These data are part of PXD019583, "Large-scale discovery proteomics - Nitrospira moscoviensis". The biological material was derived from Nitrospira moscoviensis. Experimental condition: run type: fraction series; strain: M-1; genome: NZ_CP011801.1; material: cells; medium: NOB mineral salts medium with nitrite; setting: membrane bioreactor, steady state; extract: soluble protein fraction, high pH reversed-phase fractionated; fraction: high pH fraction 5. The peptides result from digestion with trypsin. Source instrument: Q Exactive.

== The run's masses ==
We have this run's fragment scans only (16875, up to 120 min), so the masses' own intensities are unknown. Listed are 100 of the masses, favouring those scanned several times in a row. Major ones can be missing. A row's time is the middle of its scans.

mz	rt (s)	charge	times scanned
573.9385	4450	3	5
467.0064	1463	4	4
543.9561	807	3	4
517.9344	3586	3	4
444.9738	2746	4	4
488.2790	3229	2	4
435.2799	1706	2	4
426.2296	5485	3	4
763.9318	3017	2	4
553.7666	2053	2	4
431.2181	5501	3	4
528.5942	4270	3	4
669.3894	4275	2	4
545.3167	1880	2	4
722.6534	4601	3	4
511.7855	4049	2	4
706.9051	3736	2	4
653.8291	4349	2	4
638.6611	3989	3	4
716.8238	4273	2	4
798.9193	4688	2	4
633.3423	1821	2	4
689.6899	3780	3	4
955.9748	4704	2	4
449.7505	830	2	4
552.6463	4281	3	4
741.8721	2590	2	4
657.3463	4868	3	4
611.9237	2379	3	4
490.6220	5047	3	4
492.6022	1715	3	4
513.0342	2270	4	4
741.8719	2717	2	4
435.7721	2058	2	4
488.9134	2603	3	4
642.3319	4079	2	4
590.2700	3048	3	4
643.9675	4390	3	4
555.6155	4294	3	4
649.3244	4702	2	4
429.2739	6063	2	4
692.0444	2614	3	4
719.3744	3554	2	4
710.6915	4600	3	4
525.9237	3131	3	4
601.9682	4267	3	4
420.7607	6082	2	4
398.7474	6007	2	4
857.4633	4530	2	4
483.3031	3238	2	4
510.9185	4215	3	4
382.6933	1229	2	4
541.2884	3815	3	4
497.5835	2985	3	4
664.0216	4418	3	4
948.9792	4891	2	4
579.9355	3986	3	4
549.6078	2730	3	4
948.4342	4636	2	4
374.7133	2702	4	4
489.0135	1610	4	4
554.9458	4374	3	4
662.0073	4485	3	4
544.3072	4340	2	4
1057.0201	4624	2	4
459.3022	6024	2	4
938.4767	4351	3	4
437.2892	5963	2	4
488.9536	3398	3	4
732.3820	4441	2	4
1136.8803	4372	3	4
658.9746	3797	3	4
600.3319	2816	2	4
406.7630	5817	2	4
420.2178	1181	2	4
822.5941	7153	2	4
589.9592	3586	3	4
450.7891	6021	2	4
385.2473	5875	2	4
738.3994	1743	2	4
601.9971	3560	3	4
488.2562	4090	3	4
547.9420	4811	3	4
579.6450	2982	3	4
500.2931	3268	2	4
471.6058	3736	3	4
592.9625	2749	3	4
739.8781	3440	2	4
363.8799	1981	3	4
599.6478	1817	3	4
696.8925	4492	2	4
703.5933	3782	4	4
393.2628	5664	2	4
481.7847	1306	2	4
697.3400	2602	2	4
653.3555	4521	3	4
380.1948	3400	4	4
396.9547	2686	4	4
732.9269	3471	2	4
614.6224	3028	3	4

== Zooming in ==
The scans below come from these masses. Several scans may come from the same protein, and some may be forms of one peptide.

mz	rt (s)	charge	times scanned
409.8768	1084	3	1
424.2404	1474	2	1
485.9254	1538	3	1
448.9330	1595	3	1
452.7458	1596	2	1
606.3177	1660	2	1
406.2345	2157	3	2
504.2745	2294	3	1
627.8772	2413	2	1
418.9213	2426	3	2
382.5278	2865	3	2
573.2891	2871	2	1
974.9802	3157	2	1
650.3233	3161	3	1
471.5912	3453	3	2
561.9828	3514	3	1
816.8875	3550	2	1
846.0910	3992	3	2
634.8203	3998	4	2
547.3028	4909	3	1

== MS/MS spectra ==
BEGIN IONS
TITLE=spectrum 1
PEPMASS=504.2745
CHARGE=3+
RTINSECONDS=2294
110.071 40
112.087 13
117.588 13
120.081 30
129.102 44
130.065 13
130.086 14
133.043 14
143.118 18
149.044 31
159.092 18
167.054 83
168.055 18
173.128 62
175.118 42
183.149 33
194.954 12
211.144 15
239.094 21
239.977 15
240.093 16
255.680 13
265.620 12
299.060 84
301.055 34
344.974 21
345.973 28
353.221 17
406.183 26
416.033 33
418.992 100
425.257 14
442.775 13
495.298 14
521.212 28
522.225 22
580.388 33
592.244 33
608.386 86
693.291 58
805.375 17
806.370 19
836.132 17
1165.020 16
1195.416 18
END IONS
Best hit: IGRPLAPLTADC[+57.0215]AR
Estimated confidence: 0.99
Assigned peaks: 608.386: b6+, 693.291: y6+, 175.118: y1+, 580.388: a6+, 592.244: y5+, 521.212: y4+, 406.183: y3+, 806.370: y7+, 143.118: a2+, 353.221: b7++, 133.043: C(cam) immonium, 112.087: R-NH3 immonium

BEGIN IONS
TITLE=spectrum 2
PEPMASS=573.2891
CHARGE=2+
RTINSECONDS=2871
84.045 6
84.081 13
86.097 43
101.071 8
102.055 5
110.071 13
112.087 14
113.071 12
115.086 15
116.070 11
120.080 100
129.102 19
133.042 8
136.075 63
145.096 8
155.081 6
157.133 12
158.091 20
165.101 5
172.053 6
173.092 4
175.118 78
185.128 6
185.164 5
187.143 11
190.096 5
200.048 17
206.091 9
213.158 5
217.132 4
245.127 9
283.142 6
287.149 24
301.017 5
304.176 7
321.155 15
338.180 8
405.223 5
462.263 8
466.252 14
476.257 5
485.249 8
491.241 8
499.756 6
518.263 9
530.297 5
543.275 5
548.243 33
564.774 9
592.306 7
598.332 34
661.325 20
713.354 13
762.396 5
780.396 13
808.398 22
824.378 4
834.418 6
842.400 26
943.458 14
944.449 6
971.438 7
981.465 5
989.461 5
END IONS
Best hit: FREDLFYR
Estimated confidence: 0.99
Assigned peaks: 120.080: F immonium, 175.118: y1+, 136.075: Y immonium, 86.097: L/I immonium, 598.332: y4+, 548.243: b4+, 842.400: y6+, 287.149: b2-NH3+, 808.398: b6+, 158.091: y1-NH3+, 661.325: b5+, 321.155: y2-NH3+, 112.087: R-NH3 immonium, 780.396: a6+, 713.354: y5+, 564.774: prec-NH3++, 485.249: y3+, 338.180: y2+, 491.241: y7-NH3++, 304.176: b2+, 499.756: y7++, 84.045: E-H2O immonium, 981.465: y7-NH3+, 102.055: E immonium, 405.223: a3+, 824.378: y6-H2O+

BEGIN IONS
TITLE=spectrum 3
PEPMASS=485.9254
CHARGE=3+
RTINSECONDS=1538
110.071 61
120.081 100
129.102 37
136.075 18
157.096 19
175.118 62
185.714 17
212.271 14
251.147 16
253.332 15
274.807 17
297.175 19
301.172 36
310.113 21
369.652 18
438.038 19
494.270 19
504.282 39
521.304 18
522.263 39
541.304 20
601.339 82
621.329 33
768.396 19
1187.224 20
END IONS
Best hit: VGDHLVFSPSNKR
Estimated confidence: 0.99
Assigned peaks: 120.081: F immonium, 601.339: y5+, 175.118: y1+, 110.071: H immonium, 504.282: y4+, 522.263: b5+, 129.102: a2+, 301.172: y5++, 621.329: b6+, 310.113: int GDH, 768.396: b7+, 157.096: b2+, 494.270: a5+, 251.147: int HL

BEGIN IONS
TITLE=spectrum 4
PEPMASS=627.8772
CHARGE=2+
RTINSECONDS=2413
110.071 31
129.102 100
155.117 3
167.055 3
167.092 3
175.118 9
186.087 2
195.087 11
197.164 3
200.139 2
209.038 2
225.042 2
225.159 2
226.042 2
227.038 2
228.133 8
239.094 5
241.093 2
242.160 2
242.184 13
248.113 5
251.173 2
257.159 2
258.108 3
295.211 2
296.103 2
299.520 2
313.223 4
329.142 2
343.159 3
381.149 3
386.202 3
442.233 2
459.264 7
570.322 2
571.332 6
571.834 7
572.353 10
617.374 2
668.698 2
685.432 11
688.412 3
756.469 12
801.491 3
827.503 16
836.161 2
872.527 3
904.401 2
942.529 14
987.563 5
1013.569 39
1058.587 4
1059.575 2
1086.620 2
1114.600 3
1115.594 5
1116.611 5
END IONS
Best hit: LKADAALIGQVR
Estimated confidence: 0.99
Assigned peaks: 1013.569: y10+, 827.503: y8+, 942.529: y9+, 242.184: b2+, 756.469: y7+, 685.432: y6+, 572.353: y5+, 175.118: y1+, 459.264: y4+, 571.834: y11++ isotope, 571.332: y11++, 313.223: b3+, 258.108: int ADA, 386.202: int KADA, 295.211: b3-H2O+, 442.233: y4-NH3+, 257.159: y2-NH3+, 225.159: b2-NH3+, 570.322: b6+, 329.142: int ADAA

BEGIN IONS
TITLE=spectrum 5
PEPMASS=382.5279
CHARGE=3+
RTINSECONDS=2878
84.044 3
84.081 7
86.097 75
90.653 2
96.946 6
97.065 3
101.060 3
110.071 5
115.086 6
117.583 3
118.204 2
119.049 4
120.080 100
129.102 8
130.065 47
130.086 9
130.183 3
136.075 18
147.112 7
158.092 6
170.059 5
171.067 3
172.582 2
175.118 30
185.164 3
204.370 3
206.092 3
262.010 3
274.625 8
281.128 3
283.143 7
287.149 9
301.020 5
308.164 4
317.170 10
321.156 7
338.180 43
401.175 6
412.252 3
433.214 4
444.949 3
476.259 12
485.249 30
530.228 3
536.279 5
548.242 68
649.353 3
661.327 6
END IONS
The same neutral mass as scan 2, in a different charge state and at about the same time. Shared peaks include scan 2's b4+, b5+, y1+, y2+ and y3+.
Best hit: FREDLFYR
Estimated confidence: 0.99
Assigned peaks: 120.080: F immonium, 86.097: L/I immonium, 548.242: b4+, 338.180: y2+, 175.118: y1+, 485.249: y3+, 136.075: Y immonium, 287.149: b2-NH3+, 274.625: b4++, 321.156: y2-NH3+, 158.092: y1-NH3+, 661.327: b5+, 401.175: int RED, 433.214: b3+, 84.044: E-H2O immonium, 530.228: b4-H2O+

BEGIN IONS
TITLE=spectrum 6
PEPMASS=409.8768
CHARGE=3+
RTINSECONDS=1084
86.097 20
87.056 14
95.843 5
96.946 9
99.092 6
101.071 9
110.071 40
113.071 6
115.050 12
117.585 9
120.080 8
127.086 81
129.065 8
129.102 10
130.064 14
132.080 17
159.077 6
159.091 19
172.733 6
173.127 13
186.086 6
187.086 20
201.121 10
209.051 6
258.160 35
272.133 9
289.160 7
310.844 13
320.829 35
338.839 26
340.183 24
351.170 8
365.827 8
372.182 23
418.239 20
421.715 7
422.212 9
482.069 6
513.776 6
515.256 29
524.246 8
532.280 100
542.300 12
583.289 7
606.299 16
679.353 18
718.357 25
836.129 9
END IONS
Best hit: GGASLVHGVQM[+15.9949]R
Estimated confidence: 0.99
Assigned peaks: 110.071: H immonium, 340.183: b8++, 372.182: y6++, 86.097: L/I immonium, 679.353: b8+, 606.299: y5+, 87.056: a2+, 542.300: y5-CH4SO+, 115.050: b2+, 422.212: int HGVQ, 101.071: Q immonium, 421.715: y7++, 186.086: b3+

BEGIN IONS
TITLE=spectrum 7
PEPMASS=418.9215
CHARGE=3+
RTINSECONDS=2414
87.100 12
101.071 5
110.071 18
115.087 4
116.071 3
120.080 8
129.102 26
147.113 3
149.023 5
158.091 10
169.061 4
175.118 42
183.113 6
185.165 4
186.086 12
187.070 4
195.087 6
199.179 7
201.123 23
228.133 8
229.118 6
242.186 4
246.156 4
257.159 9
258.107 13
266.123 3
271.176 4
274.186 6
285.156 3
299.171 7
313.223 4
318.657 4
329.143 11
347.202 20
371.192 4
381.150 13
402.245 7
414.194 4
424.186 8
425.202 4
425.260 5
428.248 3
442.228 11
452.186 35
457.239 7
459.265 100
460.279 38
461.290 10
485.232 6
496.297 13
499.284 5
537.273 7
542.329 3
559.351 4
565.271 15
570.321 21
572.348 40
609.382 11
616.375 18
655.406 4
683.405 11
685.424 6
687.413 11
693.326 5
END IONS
Same neutral mass as scan 4, in a different charge state and at about the same time. Recurring here: scan 4's b2+, b3+, b6+, y1+, y4+ and y5+.
Best hit: LKADAALIGQVR
Estimated confidence: 0.99
Assigned peaks: 459.265: y4+, 175.118: y1+, 572.348: y5+, 570.321: b6+, 258.107: int ADA, 683.405: b7+, 329.143: int ADAA, 158.091: y1-NH3+, 257.159: y2-NH3+, 402.245: y3+, 299.171: int IGQ, 274.186: y2+, 101.071: Q immonium, 499.284: b5+, 371.192: int DAAL, 242.186: b2+, 655.406: a7+, 313.223: b3+, 428.248: b4+, 542.329: a6+, 285.156: int GQV
Looks chimeric with: HGADAIAGVITAR, 3+, precursor 417.90. Ions: 195.087: b2+, 246.156: y2+, 266.123: b3+, 347.202: y3+, 381.150: b4+, 452.186: b5+, 559.351: y5+, 565.271: b6+, 616.375: y6+, 687.413: y7+, 693.326: b8+

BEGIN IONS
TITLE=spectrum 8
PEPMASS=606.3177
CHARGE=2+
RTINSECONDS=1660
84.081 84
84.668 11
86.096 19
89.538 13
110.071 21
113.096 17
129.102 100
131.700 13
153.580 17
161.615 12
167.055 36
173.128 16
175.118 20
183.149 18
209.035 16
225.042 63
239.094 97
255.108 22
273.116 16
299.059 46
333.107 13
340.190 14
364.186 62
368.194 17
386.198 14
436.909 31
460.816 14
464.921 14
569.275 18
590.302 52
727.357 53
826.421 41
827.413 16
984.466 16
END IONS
Best hit: GGASLVHGVQMR
Estimated confidence: 0.90
Assigned peaks: 364.186: y6++, 727.357: y6+, 590.302: y5+, 826.421: y7+, 255.108: b4-H2O+, 110.071: H immonium, 175.118: y1+, 86.096: L/I immonium, 368.194: b5-H2O+, 273.116: b4+, 386.198: b5+

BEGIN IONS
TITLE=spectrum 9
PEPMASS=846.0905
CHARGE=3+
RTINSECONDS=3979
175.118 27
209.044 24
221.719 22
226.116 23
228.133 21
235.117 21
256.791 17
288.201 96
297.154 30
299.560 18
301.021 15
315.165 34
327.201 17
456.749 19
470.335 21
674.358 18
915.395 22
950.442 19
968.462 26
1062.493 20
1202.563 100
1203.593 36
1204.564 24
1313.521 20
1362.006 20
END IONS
Best hit: DKAVGVINSYTSVPHTFTSEDIR
Estimated confidence: 0.60
Other candidates: none of these 0.40
Assigned peaks: 1202.563: y10+, 288.201: y2+, 315.165: b3+, 297.154: b3-H2O+, 175.118: y1+, 968.462: y8+, 226.116: b2-H2O+, 228.133: int IN, 235.117: int PH, 327.201: int VIN

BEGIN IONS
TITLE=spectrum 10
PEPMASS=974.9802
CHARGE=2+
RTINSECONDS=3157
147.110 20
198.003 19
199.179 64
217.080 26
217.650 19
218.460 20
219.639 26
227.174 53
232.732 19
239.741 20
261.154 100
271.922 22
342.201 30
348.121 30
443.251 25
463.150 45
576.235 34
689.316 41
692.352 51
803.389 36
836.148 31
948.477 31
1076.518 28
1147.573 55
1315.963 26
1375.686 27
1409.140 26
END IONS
Best hit: IIDTMDLAQQQGSSTVNK
Estimated confidence: 0.99
Assigned peaks: 261.154: y2+, 199.179: a2+, 1147.573: y11+, 227.174: b2+, 692.352: y7+, 463.150: int DTMD, 689.316: b6+, 803.389: y8-NH3+, 948.477: y9+, 348.121: int DTM, 342.201: b3+, 1076.518: y10+, 1375.686: y13+, 217.080: int DT, 443.251: b4+, 147.110: y1+

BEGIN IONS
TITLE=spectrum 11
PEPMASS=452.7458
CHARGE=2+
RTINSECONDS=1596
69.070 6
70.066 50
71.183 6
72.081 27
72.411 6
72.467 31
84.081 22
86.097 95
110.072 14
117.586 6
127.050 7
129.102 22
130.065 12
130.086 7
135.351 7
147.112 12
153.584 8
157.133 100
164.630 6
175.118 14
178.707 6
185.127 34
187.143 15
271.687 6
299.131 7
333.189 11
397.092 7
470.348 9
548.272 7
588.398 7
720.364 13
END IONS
Best hit: ALATTNWK
Estimated confidence: 0.98
Assigned peaks: 157.133: a2+, 86.097: L/I immonium, 185.127: b2+, 129.102: y1-H2O+, 84.081: K-NH3 immonium, 720.364: y6+, 147.112: y1+, 333.189: y2+, 130.086: y1-NH3+, 548.272: y4+

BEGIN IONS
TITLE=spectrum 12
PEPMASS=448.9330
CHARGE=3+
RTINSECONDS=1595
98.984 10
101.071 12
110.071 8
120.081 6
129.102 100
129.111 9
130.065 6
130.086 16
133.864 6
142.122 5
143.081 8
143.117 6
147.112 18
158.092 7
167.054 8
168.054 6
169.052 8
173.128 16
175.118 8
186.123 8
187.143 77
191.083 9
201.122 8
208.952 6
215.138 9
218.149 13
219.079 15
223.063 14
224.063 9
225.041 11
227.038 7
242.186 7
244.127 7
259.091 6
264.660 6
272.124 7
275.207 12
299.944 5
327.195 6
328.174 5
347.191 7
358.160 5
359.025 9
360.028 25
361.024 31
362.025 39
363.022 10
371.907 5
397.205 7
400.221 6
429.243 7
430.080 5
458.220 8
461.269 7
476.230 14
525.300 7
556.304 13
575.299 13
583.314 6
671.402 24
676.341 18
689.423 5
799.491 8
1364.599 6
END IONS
Best hit: TLSMIKPIADKK
Estimated confidence: 0.99
Assigned peaks: 129.102: y1-H2O+, 187.143: a2+, 671.402: y6+, 147.112: y1+, 130.086: y1-NH3+, 275.207: y2+, 215.138: b2+, 799.491: y7+, 461.269: y4+, 397.205: int PIAD, 525.300: int PIADK

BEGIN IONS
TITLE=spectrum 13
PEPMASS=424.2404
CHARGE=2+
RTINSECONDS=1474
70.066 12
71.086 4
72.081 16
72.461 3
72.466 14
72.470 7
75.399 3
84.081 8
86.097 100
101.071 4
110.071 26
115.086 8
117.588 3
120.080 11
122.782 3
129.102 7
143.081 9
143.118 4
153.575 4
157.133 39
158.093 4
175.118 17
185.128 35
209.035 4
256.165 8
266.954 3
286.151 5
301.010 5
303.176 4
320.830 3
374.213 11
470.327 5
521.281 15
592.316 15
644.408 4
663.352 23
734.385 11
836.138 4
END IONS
Best hit: LAAAFAQR
Estimated confidence: 0.99
Assigned peaks: 86.097: L/I immonium, 157.133: a2+, 185.128: b2+, 663.352: y6+, 175.118: y1+, 521.281: y4+, 592.316: y5+, 374.213: y3+, 120.080: F immonium, 734.385: y7+, 143.081: int AA, 115.086: int AA-CO, 256.165: b3+, 286.151: y2-NH3+, 101.071: Q immonium, 303.176: y2+, 158.093: y1-NH3+

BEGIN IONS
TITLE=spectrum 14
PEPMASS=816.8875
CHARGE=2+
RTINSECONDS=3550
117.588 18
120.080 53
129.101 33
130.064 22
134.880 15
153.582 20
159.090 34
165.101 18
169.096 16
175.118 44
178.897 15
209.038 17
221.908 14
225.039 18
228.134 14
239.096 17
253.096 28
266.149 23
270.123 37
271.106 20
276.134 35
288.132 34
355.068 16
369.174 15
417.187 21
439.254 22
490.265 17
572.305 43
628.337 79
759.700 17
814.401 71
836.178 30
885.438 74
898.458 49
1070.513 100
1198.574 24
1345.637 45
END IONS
Best hit: WTFQGQAGEGPGLER
Estimated confidence: 0.99
Assigned peaks: 1070.513: y11+, 628.337: y6+, 885.438: y9+, 814.401: y8+, 120.080: F immonium, 1345.637: y13+, 175.118: y1+, 270.123: b2-H2O+, 276.134: int FQ, 159.090: W immonium, 288.132: b2+, 1198.574: y12+, 417.187: b3-H2O+

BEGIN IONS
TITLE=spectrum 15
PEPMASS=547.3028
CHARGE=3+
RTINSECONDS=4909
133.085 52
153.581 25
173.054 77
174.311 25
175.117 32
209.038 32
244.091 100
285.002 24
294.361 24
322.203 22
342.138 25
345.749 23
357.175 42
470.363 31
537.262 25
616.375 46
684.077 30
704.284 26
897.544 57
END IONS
Best hit: DGALIGESPALTQVLR
Estimated confidence: 0.90
Assigned peaks: 244.091: b3+, 173.054: b2+, 897.544: y8+, 616.375: y5+, 357.175: b4+, 175.117: y1+

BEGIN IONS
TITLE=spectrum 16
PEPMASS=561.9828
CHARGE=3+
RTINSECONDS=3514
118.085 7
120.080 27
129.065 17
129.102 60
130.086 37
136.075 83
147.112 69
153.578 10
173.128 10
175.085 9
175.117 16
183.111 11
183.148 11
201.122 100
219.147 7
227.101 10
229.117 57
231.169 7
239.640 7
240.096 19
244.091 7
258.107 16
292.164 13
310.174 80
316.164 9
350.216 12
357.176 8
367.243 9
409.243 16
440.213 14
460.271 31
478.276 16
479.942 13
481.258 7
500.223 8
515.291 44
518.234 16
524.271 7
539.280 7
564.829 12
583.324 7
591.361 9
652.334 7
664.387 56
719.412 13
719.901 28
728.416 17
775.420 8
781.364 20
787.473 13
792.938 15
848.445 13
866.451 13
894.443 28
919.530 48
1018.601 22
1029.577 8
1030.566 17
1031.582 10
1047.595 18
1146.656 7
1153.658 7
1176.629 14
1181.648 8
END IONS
Best hit: VEQPLRLPVQDVYK
Estimated confidence: 0.99
Assigned peaks: 201.122: a2+, 136.075: Y immonium, 310.174: y2+, 147.112: y1+, 129.102: y1-H2O+, 229.117: b2+, 664.387: y11++, 130.086: y1-NH3+, 719.901: y12-NH3++, 240.096: int EQ-H2O, 728.416: y12++, 258.107: int EQ, 409.243: y3+, 792.938: y13++, 440.213: int PVQD, 719.412: y12-H2O++, 292.164: y2-H2O+, 848.445: y7+, 367.243: int PLR, 357.176: b3+, 524.271: y4+, 539.280: int PVQDV, 244.091: int QD
Looks chimeric with: IVHMQDGLIV, 2+, precursor 562.81. Ions: 118.085: y1+, 231.169: y2+, 350.216: b3+, 481.258: b4+, 781.364: b7+, 894.443: b8+

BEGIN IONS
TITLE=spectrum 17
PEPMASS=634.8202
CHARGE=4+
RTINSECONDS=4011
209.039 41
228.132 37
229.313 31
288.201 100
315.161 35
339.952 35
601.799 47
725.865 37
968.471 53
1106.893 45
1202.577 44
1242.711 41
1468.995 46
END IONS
Best hit: DKAVGVINSYTSVPHTFTSEDIR
Estimated confidence: 0.60
Other candidates: none of these 0.40
Assigned peaks: 288.201: y2+, 968.471: y8+, 601.799: y10++, 1202.577: y10+, 228.132: int IN, 315.161: b3+

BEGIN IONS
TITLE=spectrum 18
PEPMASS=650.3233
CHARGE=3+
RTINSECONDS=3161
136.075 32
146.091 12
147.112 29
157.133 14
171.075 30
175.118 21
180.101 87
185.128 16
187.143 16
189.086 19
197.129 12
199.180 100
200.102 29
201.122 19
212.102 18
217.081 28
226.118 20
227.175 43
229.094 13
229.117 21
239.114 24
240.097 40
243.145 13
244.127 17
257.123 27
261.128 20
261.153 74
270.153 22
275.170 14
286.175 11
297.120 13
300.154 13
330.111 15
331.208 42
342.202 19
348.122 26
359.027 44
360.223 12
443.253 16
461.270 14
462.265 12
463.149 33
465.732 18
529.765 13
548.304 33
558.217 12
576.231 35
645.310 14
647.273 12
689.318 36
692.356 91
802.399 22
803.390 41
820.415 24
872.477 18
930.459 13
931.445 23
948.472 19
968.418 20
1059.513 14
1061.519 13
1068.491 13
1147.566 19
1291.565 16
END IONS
The same neutral mass as scan 10, at another charge and at about the same time. Recurring here: scan 10's b3+, b4+, b6+, y1+, y2+, y7+, y9+ and y11+.
Best hit: IIDTMDLAQQQGSSTVNK
Estimated confidence: 0.99
Assigned peaks: 199.180: a2+, 692.356: y7+, 261.153: y2+, 227.175: b2+, 803.390: y8-NH3+, 689.318: b6+, 463.149: int DTMD, 548.304: y5+, 171.075: int ST-H2O, 147.112: y1+, 200.102: int AQ, 217.081: int DT, 257.123: int QQ, 348.122: int DTM, 820.415: y8+, 931.445: y9-NH3+, 802.399: b7+, 229.117: int ID, 948.472: y9+, 1147.566: y11+, 201.122: int TV, 189.086: int ST, 342.202: b3+, 465.732: y9-H2O++, 244.127: y2-NH3+, 443.253: b4+, 185.128: int LA, 330.111: int DTM-H2O, 1059.513: y10-NH3+, 157.133: int LA-CO, 461.270: y4+, 300.154: int DLA, 930.459: y9-H2O+, 529.765: y10-H2O++, 243.145: y2-H2O+, 360.223: y3+

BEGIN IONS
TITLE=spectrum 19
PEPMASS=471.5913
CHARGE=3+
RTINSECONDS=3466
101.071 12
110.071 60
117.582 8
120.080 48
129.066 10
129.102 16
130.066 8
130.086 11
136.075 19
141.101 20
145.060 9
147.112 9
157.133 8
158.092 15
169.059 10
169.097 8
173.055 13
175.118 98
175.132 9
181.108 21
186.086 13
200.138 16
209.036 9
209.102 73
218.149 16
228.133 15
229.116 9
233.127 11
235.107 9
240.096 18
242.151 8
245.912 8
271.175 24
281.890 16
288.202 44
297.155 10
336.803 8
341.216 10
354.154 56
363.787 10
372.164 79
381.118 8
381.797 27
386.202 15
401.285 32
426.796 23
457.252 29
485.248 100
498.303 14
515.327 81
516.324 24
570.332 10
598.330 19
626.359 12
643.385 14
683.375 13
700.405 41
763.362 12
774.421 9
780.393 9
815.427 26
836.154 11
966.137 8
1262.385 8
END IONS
Best hit: HAYLLDGQNLLR
Estimated confidence: 0.99
Assigned peaks: 485.248: b4+, 175.118: y1+, 515.327: y4+, 372.164: b3+, 209.102: b2+, 110.071: H immonium, 354.154: b3-H2O+, 288.202: y2+, 700.405: y6+, 401.285: y3+, 457.252: a4+, 815.427: y7+, 271.175: y2-NH3+, 181.108: a2+, 598.330: b5+, 136.075: Y immonium, 200.138: int NL-CO, 158.092: y1-NH3+, 228.133: int NL, 643.385: y5+, 498.303: y4-NH3+, 186.086: int GQ, 173.055: int DG, 683.375: y6-NH3+, 626.359: y5-NH3+, 101.071: Q immonium, 341.216: int NLL, 570.332: a5+, 229.116: int LD, 235.107: int AY, 145.060: int DG-CO

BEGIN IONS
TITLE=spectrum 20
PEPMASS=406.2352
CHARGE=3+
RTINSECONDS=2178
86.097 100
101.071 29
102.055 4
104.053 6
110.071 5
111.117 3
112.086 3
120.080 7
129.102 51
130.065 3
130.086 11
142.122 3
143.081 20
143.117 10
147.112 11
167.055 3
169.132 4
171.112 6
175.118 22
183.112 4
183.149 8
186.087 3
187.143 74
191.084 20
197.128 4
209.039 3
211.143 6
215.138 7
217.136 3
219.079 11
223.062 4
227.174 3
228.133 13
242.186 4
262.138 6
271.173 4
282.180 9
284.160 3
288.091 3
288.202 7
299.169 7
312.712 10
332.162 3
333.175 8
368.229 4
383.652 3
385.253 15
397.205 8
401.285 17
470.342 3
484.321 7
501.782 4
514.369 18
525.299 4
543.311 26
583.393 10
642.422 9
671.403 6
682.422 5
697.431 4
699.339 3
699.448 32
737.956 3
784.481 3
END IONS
Compared with scan 12, this peptide measures about 128.09 Da lighter. Shared peaks include scan 12's b2+ and y1+. Shifted by that mass: that scan's y4+ to 333.175 (y3+ here), y6+ to 543.311 (y5+ here), y7+ to 671.403 (y6+ here).
Best hit: TLSMIKPIADK
Estimated confidence: 0.99
Assigned peaks: 86.097: L/I immonium, 187.143: a2+, 129.102: y1-H2O+, 543.311: y5+, 147.112: y1+, 130.086: y1-NH3+, 282.180: int PIA, 397.205: int PIAD, 333.175: y3+, 215.138: b2+, 671.403: y6+, 262.138: y2+, 104.053: M immonium, 197.128: b2-H2O+, 501.782: y9++, 525.299: y5-H2O+, 784.481: y7+, 284.160: b3-H2O+, 332.162: int LSM

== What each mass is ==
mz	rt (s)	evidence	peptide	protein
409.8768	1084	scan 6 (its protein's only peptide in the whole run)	GGASLVHGVQM[+15.9949]R	4-carboxymuconolactone decarboxylase (A0A0K2G6C1) (rests on one peptide)
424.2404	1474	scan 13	LAAAFAQR	DNA-binding protein Fis / transcriptional regulator, Fis family (A0A0K2G7P6)
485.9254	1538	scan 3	VGDHLVFSPSNKR	cysNC
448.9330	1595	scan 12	TLSMIKPIADKK	histidine kinase (A0A0K2G890)
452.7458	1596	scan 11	ALATTNWK	DNA-binding protein Fis / transcriptional regulator, Fis family (A0A0K2G7P6)
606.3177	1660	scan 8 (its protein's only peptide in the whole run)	GGASLVHGVQMR	4-carboxymuconolactone decarboxylase (A0A0K2G6C1) (rests on one peptide)
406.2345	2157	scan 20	TLSMIKPIADK	histidine kinase (A0A0K2G890)
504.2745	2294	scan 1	IGRPLAPLTADC[+57.0215]AR	DNA-binding protein Fis / transcriptional regulator, Fis family (A0A0K2G7P6)
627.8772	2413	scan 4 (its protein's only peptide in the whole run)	LKADAALIGQVR	Lipoprotein (A0A0K2G8H7) (rests on one peptide)
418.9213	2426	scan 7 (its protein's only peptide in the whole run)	LKADAALIGQVR	Lipoprotein (A0A0K2G8H7) (rests on one peptide)
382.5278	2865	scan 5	FREDLFYR	DNA-binding protein Fis / transcriptional regulator, Fis family (A0A0K2G7P6)
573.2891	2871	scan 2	FREDLFYR	DNA-binding protein Fis / transcriptional regulator, Fis family (A0A0K2G7P6)
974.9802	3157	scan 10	IIDTMDLAQQQGSSTVNK	cysNC
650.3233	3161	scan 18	IIDTMDLAQQQGSSTVNK	cysNC
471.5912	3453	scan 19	HAYLLDGQNLLR	cysNC
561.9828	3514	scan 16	VEQPLRLPVQDVYK	cysNC
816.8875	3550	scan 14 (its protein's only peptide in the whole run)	WTFQGQAGEGPGLER	Uncharacterized protein (A0A0K2G7F0) (rests on one peptide)
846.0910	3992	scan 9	DKAVGVINSYTSVPHTFTSEDIR (uncertain)	ANTAR domain-containing protein (A0A0K2GAP7), if the peptide is right
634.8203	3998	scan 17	DKAVGVINSYTSVPHTFTSEDIR (uncertain)	ANTAR domain-containing protein (A0A0K2GAP7), if the peptide is right
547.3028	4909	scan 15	DGALIGESPALTQVLR	DNA-binding protein Fis / transcriptional regulator, Fis family (A0A0K2G7P6)

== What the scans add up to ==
- Scans 1, 2, 5, 11, 13 and 15: 5 peptides of DNA-binding protein Fis / transcriptional regulator, Fis family (NITMOv2_0458, A0A0K2G7P6). These scans cover residues 326-341, 482-489, 510-517, 522-535 and 609-616 of its 647 residues.
- Scans 3, 10, 16, 18 and 19: 4 peptides of sulfate adenylyltransferase (cysNC, A0A0K2G723). These scans cover residues 224-237, 255-267, 357-374 and 486-497 of its 616 residues.
- Scans 12 and 20: 2 peptides of histidine kinase (NITMOv2_0714, A0A0K2G890). These scans cover residues 455-466 of its 618 residues.